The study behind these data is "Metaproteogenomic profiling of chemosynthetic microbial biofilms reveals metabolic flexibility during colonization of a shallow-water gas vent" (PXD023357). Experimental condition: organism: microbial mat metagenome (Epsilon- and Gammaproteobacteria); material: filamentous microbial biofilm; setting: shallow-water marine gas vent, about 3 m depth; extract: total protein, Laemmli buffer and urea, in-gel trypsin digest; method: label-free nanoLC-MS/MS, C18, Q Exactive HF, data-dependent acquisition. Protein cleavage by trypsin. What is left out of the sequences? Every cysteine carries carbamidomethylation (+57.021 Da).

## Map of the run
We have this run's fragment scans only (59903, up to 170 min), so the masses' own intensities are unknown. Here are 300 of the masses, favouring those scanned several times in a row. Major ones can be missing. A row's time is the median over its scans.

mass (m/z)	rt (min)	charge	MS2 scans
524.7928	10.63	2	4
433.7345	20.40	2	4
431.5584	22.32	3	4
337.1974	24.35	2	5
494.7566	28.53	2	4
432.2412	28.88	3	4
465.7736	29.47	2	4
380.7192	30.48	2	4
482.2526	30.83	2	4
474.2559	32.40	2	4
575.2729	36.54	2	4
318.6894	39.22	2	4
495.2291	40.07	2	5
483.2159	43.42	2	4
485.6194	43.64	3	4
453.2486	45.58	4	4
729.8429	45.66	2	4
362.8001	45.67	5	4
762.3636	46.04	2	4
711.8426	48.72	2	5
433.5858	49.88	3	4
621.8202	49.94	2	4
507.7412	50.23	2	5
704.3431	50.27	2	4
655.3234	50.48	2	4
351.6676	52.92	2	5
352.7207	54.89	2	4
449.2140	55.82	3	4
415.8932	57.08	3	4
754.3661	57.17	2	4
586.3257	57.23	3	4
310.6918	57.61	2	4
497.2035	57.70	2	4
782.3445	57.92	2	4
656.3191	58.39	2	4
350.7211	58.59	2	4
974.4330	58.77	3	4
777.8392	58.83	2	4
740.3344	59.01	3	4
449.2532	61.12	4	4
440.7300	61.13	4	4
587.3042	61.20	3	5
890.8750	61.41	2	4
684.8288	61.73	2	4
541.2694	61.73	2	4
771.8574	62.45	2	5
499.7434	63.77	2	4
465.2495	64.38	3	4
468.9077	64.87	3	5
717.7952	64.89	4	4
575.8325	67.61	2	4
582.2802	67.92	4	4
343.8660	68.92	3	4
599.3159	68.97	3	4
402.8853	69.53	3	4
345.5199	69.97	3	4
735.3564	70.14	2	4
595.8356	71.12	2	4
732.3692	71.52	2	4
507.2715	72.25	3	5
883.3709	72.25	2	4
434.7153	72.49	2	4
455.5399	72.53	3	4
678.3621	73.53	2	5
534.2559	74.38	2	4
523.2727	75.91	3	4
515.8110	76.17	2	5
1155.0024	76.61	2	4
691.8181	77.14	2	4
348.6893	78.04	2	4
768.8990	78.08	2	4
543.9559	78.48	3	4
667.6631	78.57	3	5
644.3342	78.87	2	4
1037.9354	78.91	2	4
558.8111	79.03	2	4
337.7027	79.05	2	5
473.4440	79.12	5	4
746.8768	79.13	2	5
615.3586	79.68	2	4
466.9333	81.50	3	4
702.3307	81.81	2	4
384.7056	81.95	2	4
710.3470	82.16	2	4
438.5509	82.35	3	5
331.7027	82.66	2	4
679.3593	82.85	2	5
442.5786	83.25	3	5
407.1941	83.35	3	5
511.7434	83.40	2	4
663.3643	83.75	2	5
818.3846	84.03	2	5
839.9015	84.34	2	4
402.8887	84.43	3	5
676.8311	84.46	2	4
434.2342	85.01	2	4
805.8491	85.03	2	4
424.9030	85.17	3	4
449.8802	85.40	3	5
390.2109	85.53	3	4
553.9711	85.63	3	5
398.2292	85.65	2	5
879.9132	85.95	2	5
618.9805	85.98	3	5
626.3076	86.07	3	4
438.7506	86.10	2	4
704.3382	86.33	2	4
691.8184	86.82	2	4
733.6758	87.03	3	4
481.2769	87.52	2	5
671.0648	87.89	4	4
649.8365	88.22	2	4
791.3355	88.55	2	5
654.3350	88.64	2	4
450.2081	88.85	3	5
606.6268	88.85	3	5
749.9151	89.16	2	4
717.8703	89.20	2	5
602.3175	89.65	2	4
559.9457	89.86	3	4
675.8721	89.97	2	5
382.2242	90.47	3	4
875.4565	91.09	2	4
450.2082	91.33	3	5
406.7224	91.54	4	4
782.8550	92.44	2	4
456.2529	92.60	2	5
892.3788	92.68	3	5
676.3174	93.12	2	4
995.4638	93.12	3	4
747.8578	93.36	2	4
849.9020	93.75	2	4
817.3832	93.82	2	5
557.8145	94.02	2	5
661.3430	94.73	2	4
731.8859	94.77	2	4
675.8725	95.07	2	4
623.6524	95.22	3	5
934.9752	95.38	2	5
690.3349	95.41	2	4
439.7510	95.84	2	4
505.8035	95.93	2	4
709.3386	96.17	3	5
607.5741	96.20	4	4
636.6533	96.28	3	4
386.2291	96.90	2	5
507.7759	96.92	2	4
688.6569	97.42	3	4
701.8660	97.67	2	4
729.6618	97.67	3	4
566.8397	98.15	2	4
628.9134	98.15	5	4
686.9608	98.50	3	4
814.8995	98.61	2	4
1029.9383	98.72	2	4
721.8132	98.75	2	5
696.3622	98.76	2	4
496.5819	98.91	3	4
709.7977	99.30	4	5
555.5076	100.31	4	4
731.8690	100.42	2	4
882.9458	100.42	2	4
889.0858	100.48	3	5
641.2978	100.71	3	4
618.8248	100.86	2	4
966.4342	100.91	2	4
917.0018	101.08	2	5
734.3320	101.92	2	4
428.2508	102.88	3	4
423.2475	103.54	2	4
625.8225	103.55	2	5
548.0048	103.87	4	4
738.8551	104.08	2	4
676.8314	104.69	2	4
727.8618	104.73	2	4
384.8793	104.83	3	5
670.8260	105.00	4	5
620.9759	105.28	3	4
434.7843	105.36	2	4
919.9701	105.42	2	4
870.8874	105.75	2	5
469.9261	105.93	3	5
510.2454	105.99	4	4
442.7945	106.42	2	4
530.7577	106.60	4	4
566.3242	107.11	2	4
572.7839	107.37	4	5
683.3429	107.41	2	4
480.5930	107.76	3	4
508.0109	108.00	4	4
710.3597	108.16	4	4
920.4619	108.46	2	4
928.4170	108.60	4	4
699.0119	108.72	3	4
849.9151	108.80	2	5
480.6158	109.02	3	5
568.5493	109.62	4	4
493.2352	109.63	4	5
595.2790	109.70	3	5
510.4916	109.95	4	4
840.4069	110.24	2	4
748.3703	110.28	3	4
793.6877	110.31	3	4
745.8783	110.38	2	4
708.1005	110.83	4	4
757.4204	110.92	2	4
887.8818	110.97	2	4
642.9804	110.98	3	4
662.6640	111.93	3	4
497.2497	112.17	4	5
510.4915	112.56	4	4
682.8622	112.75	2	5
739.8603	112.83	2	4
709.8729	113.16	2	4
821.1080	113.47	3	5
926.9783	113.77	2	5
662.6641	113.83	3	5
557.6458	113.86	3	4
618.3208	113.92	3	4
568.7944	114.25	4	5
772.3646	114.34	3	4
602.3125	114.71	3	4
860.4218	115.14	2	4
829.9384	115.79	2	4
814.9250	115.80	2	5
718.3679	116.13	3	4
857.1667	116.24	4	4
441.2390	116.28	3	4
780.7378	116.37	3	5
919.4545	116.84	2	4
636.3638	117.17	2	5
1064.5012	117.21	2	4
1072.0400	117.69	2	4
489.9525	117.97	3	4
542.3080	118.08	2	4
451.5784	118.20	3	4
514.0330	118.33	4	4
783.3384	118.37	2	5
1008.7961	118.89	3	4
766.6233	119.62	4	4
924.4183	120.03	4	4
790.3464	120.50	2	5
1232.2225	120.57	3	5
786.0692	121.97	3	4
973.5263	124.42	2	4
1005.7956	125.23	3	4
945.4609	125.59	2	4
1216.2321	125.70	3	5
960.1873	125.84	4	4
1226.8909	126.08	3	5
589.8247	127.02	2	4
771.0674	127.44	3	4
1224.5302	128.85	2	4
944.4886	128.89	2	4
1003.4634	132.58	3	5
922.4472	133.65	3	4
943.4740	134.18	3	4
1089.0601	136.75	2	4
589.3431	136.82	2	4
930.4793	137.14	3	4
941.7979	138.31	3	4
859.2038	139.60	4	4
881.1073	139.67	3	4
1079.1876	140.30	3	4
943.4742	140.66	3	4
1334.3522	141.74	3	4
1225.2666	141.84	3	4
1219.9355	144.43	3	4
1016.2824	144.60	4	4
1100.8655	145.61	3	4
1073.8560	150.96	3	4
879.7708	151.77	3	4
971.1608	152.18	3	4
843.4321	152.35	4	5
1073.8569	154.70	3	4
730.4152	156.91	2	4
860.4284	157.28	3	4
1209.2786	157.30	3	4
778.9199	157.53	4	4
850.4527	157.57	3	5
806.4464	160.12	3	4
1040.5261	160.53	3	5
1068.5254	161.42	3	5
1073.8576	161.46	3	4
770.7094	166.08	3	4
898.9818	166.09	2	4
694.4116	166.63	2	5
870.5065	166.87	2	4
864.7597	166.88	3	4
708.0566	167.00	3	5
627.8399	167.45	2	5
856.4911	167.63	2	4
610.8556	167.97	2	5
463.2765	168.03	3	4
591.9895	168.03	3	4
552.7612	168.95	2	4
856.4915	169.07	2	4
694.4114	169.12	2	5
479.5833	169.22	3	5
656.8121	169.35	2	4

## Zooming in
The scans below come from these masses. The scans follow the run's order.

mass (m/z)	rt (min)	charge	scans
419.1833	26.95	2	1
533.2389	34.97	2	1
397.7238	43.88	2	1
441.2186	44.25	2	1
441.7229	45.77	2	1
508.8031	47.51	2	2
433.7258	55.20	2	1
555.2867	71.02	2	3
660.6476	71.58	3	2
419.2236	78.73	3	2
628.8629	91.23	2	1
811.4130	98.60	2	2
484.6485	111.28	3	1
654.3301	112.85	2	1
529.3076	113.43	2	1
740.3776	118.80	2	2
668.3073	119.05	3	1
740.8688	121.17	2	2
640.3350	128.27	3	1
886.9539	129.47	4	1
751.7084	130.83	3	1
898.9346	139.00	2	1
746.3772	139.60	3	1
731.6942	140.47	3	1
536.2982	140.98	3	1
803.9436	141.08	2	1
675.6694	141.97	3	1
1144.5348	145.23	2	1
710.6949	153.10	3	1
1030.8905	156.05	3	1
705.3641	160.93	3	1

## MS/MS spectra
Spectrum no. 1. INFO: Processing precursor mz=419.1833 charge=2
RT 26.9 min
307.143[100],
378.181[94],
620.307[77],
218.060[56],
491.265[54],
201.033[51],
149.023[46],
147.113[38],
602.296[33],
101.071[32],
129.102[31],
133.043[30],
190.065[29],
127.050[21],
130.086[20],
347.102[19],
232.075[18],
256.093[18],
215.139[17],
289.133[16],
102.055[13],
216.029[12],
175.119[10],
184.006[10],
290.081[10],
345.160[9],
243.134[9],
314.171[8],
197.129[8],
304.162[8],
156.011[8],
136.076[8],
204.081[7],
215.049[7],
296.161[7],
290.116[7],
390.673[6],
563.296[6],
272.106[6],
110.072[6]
Best hit: GCEIACK
Estimated confidence: firm
Peak labels:
ion	m/z
immonium E	102.055
y1-18	129.102
y1-17	130.086
immonium C(cam)	133.043
y1	147.113
a2	190.065
int AC-28	204.081
int EI-28	215.139
b2	218.060
int AC	232.075
int EI	243.134
y2-18	289.133
int CE	290.081
y2-17	290.116
int EIA-18	296.161
y2	307.143
int EIA	314.171
int IAC	345.160
b3	347.102
y3	378.181
y6^2+	390.673
y4	491.265
y5-18	602.296
y5	620.307

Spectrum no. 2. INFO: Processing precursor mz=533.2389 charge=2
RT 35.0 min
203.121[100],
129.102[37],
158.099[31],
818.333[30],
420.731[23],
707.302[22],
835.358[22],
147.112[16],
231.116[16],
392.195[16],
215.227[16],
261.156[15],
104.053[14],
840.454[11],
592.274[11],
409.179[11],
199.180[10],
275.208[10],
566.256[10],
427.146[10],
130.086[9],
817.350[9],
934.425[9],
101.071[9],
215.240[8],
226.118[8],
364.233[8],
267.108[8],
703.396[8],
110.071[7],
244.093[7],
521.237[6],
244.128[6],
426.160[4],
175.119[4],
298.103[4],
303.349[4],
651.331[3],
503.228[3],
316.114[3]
Best hit: MVQDAEMNK
Estimated confidence: firm
Peak labels:
ion	m/z
immonium Q	101.071
immonium M	104.053
y1-18	129.102
y1-17	130.086
y1	147.112
a2	203.121
b2	231.116
int QD	244.093
y2-17	244.128
y2	261.156
int DAE-18	298.103
int DAE	316.114
y3	392.195
y7-18^2+	409.179
y4-18	503.228
y4	521.237
y5	592.274
y6	707.302
y7-18	817.350
y7-17	818.333
y7	835.358
y8	934.425

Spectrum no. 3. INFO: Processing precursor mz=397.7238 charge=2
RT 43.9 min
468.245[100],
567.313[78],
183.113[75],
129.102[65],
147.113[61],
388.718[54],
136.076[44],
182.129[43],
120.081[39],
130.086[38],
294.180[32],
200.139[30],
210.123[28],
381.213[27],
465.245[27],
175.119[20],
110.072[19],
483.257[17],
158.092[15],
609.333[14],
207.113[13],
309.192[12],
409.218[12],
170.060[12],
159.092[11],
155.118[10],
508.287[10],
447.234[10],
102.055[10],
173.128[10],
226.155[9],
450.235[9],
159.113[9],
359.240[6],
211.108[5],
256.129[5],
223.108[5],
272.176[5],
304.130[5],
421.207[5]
Best hit: QVVSSFK
Estimated confidence: good
Peak labels:
ion	m/z
immonium F	120.081
y1-18	129.102
y1-17	130.086
y1	147.113
a2	200.139
b2-18	210.123
b2-17	211.108
y2	294.180
b3-18	309.192
y3	381.213
precursor-18^2+	388.718
int VSSF	421.207
y4-18	450.235
y4	468.245
b5-18	483.257
y5	567.313

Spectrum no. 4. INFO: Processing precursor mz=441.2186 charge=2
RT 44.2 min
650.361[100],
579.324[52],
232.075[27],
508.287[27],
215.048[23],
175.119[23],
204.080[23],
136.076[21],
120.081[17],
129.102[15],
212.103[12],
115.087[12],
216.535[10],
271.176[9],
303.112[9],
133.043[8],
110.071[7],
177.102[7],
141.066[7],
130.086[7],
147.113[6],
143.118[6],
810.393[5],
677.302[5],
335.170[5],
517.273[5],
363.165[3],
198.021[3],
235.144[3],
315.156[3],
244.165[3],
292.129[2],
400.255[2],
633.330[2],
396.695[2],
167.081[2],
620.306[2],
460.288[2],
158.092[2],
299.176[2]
Best hit: ACAAGYIR
Estimated confidence: firm
Peak labels:
ion	m/z
immonium C(cam)	133.043
immonium Y	136.076
y1-17	158.092
y1	175.119
a2	204.080
b2	232.075
y2-17	271.176
int AGY	292.129
b3	303.112
int AAGY	363.165
y4	508.287
y5	579.324
y6-17	633.330
y6	650.361
y7	810.393

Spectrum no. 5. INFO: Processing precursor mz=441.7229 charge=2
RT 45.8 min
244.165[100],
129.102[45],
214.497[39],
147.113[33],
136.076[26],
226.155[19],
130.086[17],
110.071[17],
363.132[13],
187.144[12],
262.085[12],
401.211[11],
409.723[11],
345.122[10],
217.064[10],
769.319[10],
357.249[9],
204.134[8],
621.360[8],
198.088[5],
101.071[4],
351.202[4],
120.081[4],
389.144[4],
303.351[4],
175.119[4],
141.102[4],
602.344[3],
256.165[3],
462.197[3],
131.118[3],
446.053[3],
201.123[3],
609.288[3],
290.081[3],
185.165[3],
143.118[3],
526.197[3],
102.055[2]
Best hit: M(+15.99)NTYIPK
Estimated confidence: good
Peak labels:
ion	m/z
y1-18	129.102
y1-17	130.086
immonium Y	136.076
y1	147.113
b2-64	198.088
y2-18	226.155
y2	244.165
b2	262.085
b3-18	345.122
y3	357.249
b3	363.132
precursor-64^2+	409.723
b4-64	462.197
b4	526.197
y5	621.360

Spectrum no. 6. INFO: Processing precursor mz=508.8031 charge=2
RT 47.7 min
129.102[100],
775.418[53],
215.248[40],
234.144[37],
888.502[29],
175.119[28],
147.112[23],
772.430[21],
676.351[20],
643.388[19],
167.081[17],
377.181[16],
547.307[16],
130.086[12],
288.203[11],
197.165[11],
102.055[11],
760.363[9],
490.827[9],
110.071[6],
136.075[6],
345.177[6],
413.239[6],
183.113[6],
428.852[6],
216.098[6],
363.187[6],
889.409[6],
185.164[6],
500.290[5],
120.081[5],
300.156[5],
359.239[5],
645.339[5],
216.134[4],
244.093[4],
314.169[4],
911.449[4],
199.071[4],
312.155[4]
Best hit: KLVEALESK
Estimated confidence: firm
Peak labels:
ion	m/z
immonium E	102.055
y1-18	129.102
y1-17	130.086
y1	147.112
y2-18	216.134
y2	234.144
int VEA	300.156
int EAL	314.169
y3-18	345.177
y3	363.187
int LVEA	413.239
precursor-17^2+	500.290
y5	547.307
y6	676.351
y7	775.418
y8	888.502

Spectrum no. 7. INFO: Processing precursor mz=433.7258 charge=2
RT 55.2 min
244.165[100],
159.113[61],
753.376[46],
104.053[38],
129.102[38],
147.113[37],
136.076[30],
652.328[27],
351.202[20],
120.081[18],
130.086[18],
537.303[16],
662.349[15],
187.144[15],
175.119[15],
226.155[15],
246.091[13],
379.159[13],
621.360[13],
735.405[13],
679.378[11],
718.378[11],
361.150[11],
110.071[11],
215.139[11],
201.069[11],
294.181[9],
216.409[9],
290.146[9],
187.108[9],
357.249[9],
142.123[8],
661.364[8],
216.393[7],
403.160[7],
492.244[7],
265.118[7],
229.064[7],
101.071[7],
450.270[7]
Against scan 5, this peptide measures about 15.99 Da lighter. Recurring here: scan 5's y1, y2, y3 and y5. Moved by the same mass: scan 5's b2 to 246.091.
Best hit: MNTYIPK
Estimated confidence: good
Peak labels:
ion	m/z
immonium M	104.053
y1-18	129.102
y1-17	130.086
immonium Y	136.076
y1	147.113
y2-18	226.155
b2-17	229.064
y2	244.165
b2	246.091
y3	357.249
int NTY-18	361.150
int NTY	379.159
int NTYI	492.244
y5	621.360
y6-17	718.378
y6	735.405

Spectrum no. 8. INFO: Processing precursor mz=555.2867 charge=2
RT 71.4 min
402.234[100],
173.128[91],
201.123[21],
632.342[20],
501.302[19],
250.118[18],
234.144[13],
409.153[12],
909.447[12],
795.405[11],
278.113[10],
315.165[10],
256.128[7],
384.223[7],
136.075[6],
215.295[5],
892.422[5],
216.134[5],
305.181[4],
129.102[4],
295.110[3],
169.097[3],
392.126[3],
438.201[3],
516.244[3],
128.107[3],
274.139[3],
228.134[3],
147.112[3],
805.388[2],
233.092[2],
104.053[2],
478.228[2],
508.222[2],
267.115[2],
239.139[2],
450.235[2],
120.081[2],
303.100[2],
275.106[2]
Best hit: SLNYMVPASK
Estimated confidence: firm
Peak labels:
ion	m/z
immonium M	104.053
y1-18	129.102
immonium Y	136.075
y1	147.112
int PA	169.097
a2	173.128
b2	201.123
y2-18	216.134
int LN	228.134
y2	234.144
int NY-28	250.118
int PAS	256.128
int YM-28	267.115
int NY	278.113
int YM	295.110
y3	305.181
b3	315.165
y4-18	384.223
y4	402.234
int NYM	409.153
a4	450.235
b4	478.228
y5	501.302
int NYMV	508.222
y6	632.342
y7	795.405
b7	805.388
y8-17	892.422
y8	909.447

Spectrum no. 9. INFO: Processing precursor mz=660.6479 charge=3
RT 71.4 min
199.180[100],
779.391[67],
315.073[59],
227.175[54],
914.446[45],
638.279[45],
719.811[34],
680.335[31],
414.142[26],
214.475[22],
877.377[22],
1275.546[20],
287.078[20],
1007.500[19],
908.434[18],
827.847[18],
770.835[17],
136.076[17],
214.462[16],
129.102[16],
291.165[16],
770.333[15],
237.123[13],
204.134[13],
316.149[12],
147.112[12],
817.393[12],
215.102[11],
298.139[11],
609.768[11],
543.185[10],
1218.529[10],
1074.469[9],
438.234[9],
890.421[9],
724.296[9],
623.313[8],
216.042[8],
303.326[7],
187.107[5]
Best hit: IIVDTYGGSCPHGGGAFSGK
Estimated confidence: firm
Peak labels:
ion	m/z
y1-18	129.102
immonium Y	136.076
y1	147.112
y2-17	187.107
a2	199.180
y2	204.134
int VD	215.102
b2	227.175
y3	291.165
int VDT-18	298.139
int VDT	316.149
y4	438.234
y13^2+	609.768
y7	623.313
y14^2+	638.279
y8	680.335
y15^2+	719.811
y16^2+	770.333
y16^2+ iso1	770.835
y9	817.393
y17^2+	827.847
y18^2+	877.377
y10	914.446
y11	1074.469
y13	1218.529
y14	1275.546

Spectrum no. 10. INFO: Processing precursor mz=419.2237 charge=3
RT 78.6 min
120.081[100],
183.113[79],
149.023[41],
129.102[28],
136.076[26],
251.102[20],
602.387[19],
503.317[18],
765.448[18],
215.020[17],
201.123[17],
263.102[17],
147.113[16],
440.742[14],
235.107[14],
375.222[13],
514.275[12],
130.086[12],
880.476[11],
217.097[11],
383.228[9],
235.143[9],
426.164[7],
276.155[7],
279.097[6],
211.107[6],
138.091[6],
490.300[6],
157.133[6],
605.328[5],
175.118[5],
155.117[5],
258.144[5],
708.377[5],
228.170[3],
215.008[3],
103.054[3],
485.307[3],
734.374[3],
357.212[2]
Best hit: EVFDYVKVEK
Estimated confidence: firm
Peak labels:
ion	m/z
immonium F	120.081
y1-18	129.102
y1-17	130.086
immonium Y	136.076
y1	147.113
a2	201.123
b2-18	211.107
int VK	228.170
int FD-28	235.107
int DY-28	251.102
y2-18	258.144
int FD	263.102
y2	276.155
int DY	279.097
y3-18	357.212
y3	375.222
y6^2+	383.228
int FDY	426.164
y7^2+	440.742
y4-18	485.307
int YVKV	490.300
y4	503.317
y8^2+	514.275
y5	602.387
y6	765.448
y7	880.476

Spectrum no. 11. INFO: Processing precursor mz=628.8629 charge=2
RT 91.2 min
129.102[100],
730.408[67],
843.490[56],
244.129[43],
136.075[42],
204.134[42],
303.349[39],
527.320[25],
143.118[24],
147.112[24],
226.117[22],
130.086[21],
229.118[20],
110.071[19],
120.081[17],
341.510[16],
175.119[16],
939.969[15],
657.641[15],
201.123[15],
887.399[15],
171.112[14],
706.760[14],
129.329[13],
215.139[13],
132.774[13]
Best hit: not identified

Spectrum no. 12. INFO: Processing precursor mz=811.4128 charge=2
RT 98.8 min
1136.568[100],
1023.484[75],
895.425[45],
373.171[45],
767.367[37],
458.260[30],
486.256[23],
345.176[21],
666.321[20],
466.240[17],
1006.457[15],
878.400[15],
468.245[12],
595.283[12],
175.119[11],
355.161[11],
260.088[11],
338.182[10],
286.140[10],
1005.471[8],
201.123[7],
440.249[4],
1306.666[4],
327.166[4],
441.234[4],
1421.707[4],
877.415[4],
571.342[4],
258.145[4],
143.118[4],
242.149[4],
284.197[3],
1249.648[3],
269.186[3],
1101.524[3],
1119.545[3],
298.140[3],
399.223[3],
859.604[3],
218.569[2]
Best hit: ISDGILQQTAEQYR
Estimated confidence: firm
Peak labels:
ion	m/z
y1	175.119
b2	201.123
int LQ	242.149
int SDG	260.088
int GIL	284.197
int DGI	286.140
b3-18	298.140
y2	338.182
a4	345.176
b4-18	355.161
b4	373.171
int DGIL	399.223
a5	458.260
y3	466.240
b5-18	468.245
b5	486.256
y4	595.283
y5	666.321
y6	767.367
y7-18	877.415
y7-17	878.400
y7	895.425
y8-18	1005.471
y8-17	1006.457
y8	1023.484
y9-17	1119.545
y9	1136.568
y10	1249.648
y11	1306.666
y12	1421.707

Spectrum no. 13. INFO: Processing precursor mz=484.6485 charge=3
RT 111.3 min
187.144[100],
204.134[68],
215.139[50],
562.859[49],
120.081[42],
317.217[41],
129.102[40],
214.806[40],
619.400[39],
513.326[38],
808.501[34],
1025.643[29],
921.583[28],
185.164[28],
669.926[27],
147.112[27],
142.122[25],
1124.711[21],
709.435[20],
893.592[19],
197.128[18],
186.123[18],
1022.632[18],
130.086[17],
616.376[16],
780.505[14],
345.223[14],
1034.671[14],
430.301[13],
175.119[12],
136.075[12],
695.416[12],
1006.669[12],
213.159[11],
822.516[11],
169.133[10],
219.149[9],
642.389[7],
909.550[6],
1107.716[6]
Best hit: ITIVTARPGIIIGK
Estimated confidence: firm
Peak labels:
ion	m/z
y1-18	129.102
y1-17	130.086
y1	147.112
int IV-28	185.164
y2-18	186.123
a2	187.144
b2-18	197.128
y2	204.134
int IV	213.159
b2	215.139
y3	317.217
y4	430.301
y10^2+	513.326
y11^2+	562.859
y12^2+	619.400
y13^2+	669.926
b9	909.550
b10	1022.632
y10	1025.643
y11	1124.711

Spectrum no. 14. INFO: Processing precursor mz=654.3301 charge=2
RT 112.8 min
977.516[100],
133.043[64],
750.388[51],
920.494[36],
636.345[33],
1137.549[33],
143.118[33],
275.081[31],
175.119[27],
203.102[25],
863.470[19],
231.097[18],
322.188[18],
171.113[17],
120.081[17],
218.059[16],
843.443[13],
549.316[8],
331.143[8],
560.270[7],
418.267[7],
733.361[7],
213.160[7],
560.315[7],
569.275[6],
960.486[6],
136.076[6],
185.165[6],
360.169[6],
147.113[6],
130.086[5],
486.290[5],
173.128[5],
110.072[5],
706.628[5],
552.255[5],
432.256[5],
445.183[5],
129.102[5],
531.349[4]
Best hit: GLCGGLNSNLFR
Estimated confidence: firm
Peak labels:
ion	m/z
immonium F	120.081
immonium C(cam)	133.043
a2	143.118
b2	171.113
y1	175.119
int CG	218.059
int CGG	275.081
y2	322.188
b3	331.143
b5	445.183
y4	549.316
y10-18^2+	560.270
y10^2+	569.275
y5	636.345
y6-17	733.361
y6	750.388
y7	863.470
y8	920.494
y9-17	960.486
y9	977.516
y10	1137.549

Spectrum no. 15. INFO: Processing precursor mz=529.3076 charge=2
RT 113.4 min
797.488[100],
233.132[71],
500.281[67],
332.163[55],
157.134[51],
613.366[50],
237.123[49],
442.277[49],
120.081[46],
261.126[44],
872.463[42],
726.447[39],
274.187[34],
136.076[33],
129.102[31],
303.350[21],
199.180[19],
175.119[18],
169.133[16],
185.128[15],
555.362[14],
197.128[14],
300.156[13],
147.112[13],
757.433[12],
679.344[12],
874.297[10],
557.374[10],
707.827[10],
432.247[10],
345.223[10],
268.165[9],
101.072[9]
Best hit: M(+15.99)LALPLEVR
Estimated confidence: firm
Peak labels:
ion	m/z
int LA-28	157.134
y1	175.119
int LA	185.128
b2-64	197.128
a2	233.132
b2	261.126
b3-64	268.165
y2	274.187
b3	332.163
y5	613.366
y6	726.447
y7	797.488

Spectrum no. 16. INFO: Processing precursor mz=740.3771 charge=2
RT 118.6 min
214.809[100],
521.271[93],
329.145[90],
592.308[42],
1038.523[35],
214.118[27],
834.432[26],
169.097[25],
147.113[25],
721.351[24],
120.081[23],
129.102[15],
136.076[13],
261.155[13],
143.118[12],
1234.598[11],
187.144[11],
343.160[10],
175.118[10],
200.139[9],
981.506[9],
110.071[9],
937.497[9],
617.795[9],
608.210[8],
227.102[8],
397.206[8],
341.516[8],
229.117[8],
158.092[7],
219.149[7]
Best hit: VNDLGFIEAPYNK
Estimated confidence: firm
Peak labels:
ion	m/z
immonium F	120.081
y1-18	129.102
immonium Y	136.076
y1	147.113
int AP	169.097
b2	214.118
int DL	229.117
y2	261.155
b3	329.145
int NDL	343.160
y4	521.271
y5	592.308
y6	721.351
y7	834.432
y8	981.506
y9	1038.523

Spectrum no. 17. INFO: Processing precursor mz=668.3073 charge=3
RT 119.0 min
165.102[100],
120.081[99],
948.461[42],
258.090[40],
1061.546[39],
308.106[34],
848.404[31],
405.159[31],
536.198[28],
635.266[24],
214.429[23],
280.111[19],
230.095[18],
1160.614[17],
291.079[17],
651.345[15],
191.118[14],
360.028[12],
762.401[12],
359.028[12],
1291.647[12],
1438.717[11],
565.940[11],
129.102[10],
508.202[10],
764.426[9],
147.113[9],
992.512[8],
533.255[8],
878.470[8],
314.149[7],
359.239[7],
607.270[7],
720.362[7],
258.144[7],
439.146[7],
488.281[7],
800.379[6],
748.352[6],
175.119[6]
Best hit: FCPCFMVIGETKEEQK
Estimated confidence: firm
Peak labels:
ion	m/z
immonium F	120.081
y1-18	129.102
y1	147.113
int CP-28	230.095
int CP	258.090
y2-17	258.144
a2	280.111
b2	308.106
b3	405.159
int CFM	439.146
y4	533.255
int PCFM	536.198
y14^3+	565.940
int PCFMV	635.266
int PCFMVI	748.352
y6	762.401
y14^2+	848.404
y8	948.461
y9	1061.546
y10	1160.614
y11	1291.647
y12	1438.717

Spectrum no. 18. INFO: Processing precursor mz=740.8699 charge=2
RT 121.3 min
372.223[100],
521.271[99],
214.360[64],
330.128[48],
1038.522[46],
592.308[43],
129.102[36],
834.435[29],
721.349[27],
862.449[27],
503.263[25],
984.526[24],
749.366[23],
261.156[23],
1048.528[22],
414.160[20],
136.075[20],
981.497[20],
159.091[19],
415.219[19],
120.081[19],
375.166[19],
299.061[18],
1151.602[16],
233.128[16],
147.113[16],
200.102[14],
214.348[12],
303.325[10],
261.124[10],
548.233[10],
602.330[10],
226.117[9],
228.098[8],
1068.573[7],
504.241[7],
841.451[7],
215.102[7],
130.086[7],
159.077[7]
Compared with scan 16, the neutral mass is about 0.99 Da heavier. The peaks in common include that scan's y1, y2, y4, y5, y6, y7, y8 and y9. Moved by the same mass: scan 16's b2 to 215.102, b3 to 330.128.
Best hit: VN(+0.98)DLGFIEAPYNK
Estimated confidence: firm
Peak labels:
ion	m/z
immonium F	120.081
y1-18	129.102
y1-17	130.086
immonium Y	136.075
y1	147.113
b2	215.102
int PY-28	233.128
int PY	261.124
y2	261.156
b3	330.128
int PYN	375.166
y4-18	503.263
y4-17	504.241
y4	521.271
y5	592.308
y6	721.349
y7	834.435
y8	981.497
y9	1038.522
y10	1151.602

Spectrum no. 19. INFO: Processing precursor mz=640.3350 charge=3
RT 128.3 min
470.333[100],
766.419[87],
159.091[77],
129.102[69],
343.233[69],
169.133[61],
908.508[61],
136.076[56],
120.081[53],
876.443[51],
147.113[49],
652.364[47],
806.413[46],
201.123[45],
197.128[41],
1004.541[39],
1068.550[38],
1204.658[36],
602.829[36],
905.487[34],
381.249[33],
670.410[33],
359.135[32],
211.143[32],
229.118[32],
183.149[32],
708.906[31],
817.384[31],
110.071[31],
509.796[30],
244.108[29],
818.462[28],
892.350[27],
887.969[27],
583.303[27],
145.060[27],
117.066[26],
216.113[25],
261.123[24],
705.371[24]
Best hit: GSGWDLVSIKEEGFAPVK
Estimated confidence: firm
Peak labels:
ion	m/z
a2	117.066
immonium F	120.081
y1-18	129.102
b2	145.060
y1	147.113
immonium W	159.091
y3	343.233
int GWD	359.135
y11^2+	602.829
y12^2+	652.364
y13^2+	708.906
y14^2+	766.419
y8	876.443
y16^2+	887.969
y9	1004.541
y11	1204.658

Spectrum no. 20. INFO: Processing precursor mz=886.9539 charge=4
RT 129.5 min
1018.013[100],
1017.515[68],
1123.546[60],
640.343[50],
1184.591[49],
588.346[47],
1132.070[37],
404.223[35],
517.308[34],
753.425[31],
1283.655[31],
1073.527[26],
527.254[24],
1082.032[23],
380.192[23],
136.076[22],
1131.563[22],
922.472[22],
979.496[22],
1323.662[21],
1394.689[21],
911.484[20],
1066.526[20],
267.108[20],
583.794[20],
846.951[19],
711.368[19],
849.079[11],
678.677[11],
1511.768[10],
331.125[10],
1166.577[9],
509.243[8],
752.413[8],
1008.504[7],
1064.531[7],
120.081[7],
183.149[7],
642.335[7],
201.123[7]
Best hit: EHIFILTGTGDVVEPEDGKIASIGSGGNYAISAAR
Estimated confidence: firm
Peak labels:
ion	m/z
immonium F	120.081
immonium Y	136.076
int SI	201.123
b2	267.108
int GTGD	331.125
b3	380.192
y4	404.223
b4-18	509.243
y5	517.308
b4	527.254
b11-18^2+	583.794
y6	588.346
b5	640.343
b12^2+	642.335
y21^3+	678.677
b6	753.425
y18^2+	846.951
y9	922.472
y10	979.496
y21-18^2+	1008.504
y21^2+	1017.515
y21^2+ iso1	1018.013
y11	1066.526
y22-17^2+	1073.527
y22^2+	1082.032
y12	1123.546
y23^2+	1131.563
y23^2+ iso1	1132.070
b11-18	1166.577
b11	1184.591
b12	1283.655
y14	1323.662
y15	1394.689
b14	1511.768

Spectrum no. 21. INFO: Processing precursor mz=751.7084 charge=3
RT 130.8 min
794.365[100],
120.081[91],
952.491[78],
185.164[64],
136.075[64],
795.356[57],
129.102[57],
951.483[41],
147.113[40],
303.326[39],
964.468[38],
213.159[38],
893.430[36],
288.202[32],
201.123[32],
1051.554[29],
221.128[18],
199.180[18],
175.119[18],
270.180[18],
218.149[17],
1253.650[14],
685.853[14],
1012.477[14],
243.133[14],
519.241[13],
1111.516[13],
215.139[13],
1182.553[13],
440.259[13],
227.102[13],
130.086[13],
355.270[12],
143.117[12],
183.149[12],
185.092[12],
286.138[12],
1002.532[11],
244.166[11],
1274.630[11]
Best hit: unassigned

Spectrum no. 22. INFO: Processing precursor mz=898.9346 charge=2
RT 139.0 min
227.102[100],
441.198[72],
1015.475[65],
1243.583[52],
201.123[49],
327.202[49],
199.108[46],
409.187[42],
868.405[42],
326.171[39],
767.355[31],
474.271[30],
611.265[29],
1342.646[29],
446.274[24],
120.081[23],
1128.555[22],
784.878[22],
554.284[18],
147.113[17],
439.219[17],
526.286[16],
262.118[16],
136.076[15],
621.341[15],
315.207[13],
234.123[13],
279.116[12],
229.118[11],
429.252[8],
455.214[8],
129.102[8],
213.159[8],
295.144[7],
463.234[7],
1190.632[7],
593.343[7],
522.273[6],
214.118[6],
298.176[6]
Best hit: DLPEVDIFTGVGDYEK
Estimated confidence: firm
Peak labels:
ion	m/z
immonium F	120.081
y1-18	129.102
immonium Y	136.076
y1	147.113
int PE-28	199.108
a2	201.123
int GVG	214.118
int PE	227.102
b2	229.118
a3	298.176
b3	326.171
y3	439.219
int PEVD	441.198
b4	455.214
a5	526.286
b5	554.284
y5	611.265
y7	767.355
y14^2+	784.878
y8	868.405
y9	1015.475
y10	1128.555
y11	1243.583
y12	1342.646

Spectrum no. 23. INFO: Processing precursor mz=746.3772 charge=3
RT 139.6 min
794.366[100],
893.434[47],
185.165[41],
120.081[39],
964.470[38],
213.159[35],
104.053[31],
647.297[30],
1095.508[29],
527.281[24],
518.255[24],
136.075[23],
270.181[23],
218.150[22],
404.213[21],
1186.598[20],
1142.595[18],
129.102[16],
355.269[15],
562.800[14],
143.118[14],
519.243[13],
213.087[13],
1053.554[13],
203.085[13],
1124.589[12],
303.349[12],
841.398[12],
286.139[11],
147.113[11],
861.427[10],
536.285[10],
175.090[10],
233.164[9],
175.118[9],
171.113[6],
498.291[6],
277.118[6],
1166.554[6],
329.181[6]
Best hit: unidentified

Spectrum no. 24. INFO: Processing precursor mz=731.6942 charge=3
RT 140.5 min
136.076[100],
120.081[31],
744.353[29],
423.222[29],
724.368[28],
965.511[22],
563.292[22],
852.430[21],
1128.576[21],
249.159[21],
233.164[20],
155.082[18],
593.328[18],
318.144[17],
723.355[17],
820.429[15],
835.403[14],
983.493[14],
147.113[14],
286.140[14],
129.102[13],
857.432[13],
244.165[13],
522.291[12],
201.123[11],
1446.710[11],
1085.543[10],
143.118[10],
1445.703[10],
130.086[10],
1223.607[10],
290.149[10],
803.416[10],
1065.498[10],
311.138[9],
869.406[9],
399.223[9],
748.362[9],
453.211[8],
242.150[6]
Best hit: unidentified

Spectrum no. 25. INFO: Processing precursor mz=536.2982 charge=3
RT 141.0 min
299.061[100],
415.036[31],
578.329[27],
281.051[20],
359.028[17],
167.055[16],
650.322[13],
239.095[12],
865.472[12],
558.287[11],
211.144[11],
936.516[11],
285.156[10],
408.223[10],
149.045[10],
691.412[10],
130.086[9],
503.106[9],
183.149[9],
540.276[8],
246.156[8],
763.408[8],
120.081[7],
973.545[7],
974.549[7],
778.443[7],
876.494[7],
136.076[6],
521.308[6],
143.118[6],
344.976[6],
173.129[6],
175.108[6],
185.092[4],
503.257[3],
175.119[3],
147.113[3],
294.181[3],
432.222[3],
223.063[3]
Best hit: TTAVNALASSLGLNFK
Estimated confidence: firm
Peak labels:
ion	m/z
immonium F	120.081
y1-17	130.086
y1	147.113
a2	175.108
b2-18	185.092
int AVN	285.156
y2	294.181
y3	408.223
int GLNF	432.222
y4	521.308
b6-18	540.276
b6	558.287
y5	578.329
y6	691.412
y7	778.443
y8	865.472
y9	936.516

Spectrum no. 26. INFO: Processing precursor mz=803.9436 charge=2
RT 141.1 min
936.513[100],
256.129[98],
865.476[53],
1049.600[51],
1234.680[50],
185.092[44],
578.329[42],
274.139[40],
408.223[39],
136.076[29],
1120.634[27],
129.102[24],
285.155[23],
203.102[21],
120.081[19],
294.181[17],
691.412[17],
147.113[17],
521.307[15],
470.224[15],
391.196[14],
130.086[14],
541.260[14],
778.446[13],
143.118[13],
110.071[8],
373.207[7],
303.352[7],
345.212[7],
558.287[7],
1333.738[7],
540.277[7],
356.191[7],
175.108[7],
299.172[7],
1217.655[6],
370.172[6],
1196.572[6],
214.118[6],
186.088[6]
The same neutral mass as scan 25, at another charge and at about the same time. The peaks in common include scan 25's y2, y3, y4, y5, y6, y7, y8 and y9.
Best hit: TTAVNALASSLGLNFK
Estimated confidence: firm
Peak labels:
ion	m/z
immonium F	120.081
y1-18	129.102
y1-17	130.086
y1	147.113
a2	175.108
b2-18	185.092
int NA	186.088
b2	203.102
int VN	214.118
b3-18	256.129
b3	274.139
int AVN	285.155
y2	294.181
int NAL	299.172
a4	345.212
int AVNA	356.191
b4	373.207
y3-17	391.196
y3	408.223
b5-17	470.224
y4	521.307
b6-18	540.277
b6-17	541.260
b6	558.287
y5	578.329
y6	691.412
y7	778.446
y8	865.476
y9	936.513
y10	1049.600
y11	1120.634
y12-17	1217.655
y12	1234.680
y13	1333.738

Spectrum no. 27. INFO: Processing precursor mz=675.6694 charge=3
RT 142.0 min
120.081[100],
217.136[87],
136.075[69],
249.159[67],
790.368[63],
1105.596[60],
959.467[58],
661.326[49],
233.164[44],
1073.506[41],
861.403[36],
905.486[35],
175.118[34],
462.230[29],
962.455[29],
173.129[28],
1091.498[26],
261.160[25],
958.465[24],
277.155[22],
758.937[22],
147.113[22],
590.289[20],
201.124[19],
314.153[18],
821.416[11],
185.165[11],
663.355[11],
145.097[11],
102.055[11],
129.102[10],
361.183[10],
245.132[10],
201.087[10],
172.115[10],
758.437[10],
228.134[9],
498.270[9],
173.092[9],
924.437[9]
Best hit: FLFVQDAIETAEAQTGER
Estimated confidence: firm
Peak labels:
ion	m/z
immonium E	102.055
immonium F	120.081
int TA-28	145.097
int TA	173.092
y1	175.118
int AE	201.087
int VQ	228.134
a2	233.164
b2	261.160
y3	361.183
y4	462.230
y5	590.289
y6	661.326
y7	790.368
b7	821.416
y8	861.403
y9	962.455
y10	1091.498

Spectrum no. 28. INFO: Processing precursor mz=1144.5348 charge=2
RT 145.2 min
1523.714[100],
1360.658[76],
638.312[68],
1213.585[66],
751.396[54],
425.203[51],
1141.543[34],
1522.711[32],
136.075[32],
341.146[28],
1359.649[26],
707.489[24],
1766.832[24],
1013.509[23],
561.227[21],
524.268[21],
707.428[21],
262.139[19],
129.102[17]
Best hit: EATGYGSVYFAENFLNVYDK with an M+1 precursor
Estimated confidence: good
Peak labels:
ion	m/z
y1-18	129.102
immonium Y	136.075
y2	262.139
b4-18	341.146
y3	425.203
y4	524.268
b6-18	561.227
y5	638.312
y6	751.396
y9	1141.543
y11	1359.649
y11 iso1	1360.658
y12	1522.711
y12 iso1	1523.714

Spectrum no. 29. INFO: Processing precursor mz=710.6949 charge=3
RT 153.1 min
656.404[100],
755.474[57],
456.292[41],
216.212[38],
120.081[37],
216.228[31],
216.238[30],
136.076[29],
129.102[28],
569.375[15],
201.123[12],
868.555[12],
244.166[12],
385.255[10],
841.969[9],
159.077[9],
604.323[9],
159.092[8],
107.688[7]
Best hit: GENM(+15.99)YNFFDKLVSIALPR
Estimated confidence: good
Peak labels:
ion	m/z
immonium F	120.081
immonium Y	136.076
a2	159.077
int SI	201.123
y3	385.255
y4	456.292
y5	569.375
y6	656.404
y7	755.474
y14^2+	841.969
y8	868.555

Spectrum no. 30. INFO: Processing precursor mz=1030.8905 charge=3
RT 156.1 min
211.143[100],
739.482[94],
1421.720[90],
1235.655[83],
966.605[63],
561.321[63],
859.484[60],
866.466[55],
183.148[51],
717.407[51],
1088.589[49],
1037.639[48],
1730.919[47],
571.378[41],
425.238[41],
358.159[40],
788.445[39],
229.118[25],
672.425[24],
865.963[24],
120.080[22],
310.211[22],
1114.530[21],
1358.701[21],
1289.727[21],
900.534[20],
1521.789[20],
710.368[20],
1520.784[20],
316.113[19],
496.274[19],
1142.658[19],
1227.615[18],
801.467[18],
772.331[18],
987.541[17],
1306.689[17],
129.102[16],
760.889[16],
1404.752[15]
Best hit: IDEAPALATYSLLPIVN(+0.98)AFTQAAGVSVVEK with an M+2 precursor
Estimated confidence: good
Peak labels:
ion	m/z
immonium F	120.080
y1-18	129.102
int LP-28	183.148
int LP	211.143
b2	229.118
int PIV	310.211
int DEA	316.113
b3	358.159
int PIVN(+0.98)	425.238
int PIVN(+0.98)A	496.274
y5	561.321
b7	710.368
y7	717.407
y8	788.445
y9	859.484
y17^2+	865.963
y17^2+ iso1	866.466
y10	987.541
y11	1088.589
b11-18	1114.530
b12-18	1227.615
y12	1235.655
y13	1306.689
b13	1358.701
y14	1421.720
y15	1520.784
y15 iso1	1521.789
y17	1730.919

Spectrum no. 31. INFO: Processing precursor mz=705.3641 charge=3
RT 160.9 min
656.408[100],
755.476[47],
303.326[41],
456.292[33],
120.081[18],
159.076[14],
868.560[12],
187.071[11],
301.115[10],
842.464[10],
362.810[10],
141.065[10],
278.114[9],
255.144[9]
Against scan 29, this peptide measures about 15.99 Da lighter. Shared peaks include that scan's y4, y6, y7 and y8.
Best hit: GENMYNFFDKLVSIALPR
Estimated confidence: good
Peak labels:
ion	m/z
immonium F	120.081
a2	159.076
b2	187.071
y2-17	255.144
int YN	278.114
b3	301.115
y4	456.292
y6	656.408
y7	755.476
y8	868.560

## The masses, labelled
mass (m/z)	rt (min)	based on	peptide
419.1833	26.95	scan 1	GCEIACK
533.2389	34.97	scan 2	MVQDAEMNK
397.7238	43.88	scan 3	QVVSSFK
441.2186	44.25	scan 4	ACAAGYIR
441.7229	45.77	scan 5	M(+15.99)NTYIPK
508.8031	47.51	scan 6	KLVEALESK
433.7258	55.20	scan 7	MNTYIPK
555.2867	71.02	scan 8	SLNYMVPASK
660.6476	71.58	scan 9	IIVDTYGGSCPHGGGAFSGK
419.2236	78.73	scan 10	EVFDYVKVEK
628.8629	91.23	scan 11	unassigned
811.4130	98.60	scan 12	ISDGILQQTAEQYR
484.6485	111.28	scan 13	ITIVTARPGIIIGK
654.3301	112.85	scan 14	GLCGGLNSNLFR
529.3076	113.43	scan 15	M(+15.99)LALPLEVR
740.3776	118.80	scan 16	VNDLGFIEAPYNK
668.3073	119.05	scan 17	FCPCFMVIGETKEEQK
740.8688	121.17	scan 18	VN(+0.98)DLGFIEAPYNK
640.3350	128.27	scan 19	GSGWDLVSIKEEGFAPVK
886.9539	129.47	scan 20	EHIFILTGTGDVVEPEDGKIASIGSGGNYAISAAR
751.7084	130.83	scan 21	unassigned
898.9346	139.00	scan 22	DLPEVDIFTGVGDYEK
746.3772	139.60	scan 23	unassigned
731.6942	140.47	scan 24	unassigned
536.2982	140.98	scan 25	TTAVNALASSLGLNFK
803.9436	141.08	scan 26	TTAVNALASSLGLNFK
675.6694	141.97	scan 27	FLFVQDAIETAEAQTGER
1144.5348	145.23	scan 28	EATGYGSVYFAENFLNVYDK with an M+1 precursor
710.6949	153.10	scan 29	GENM(+15.99)YNFFDKLVSIALPR
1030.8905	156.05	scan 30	IDEAPALATYSLLPIVN(+0.98)AFTQAAGVSVVEK with an M+2 precursor
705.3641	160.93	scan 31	GENMYNFFDKLVSIALPR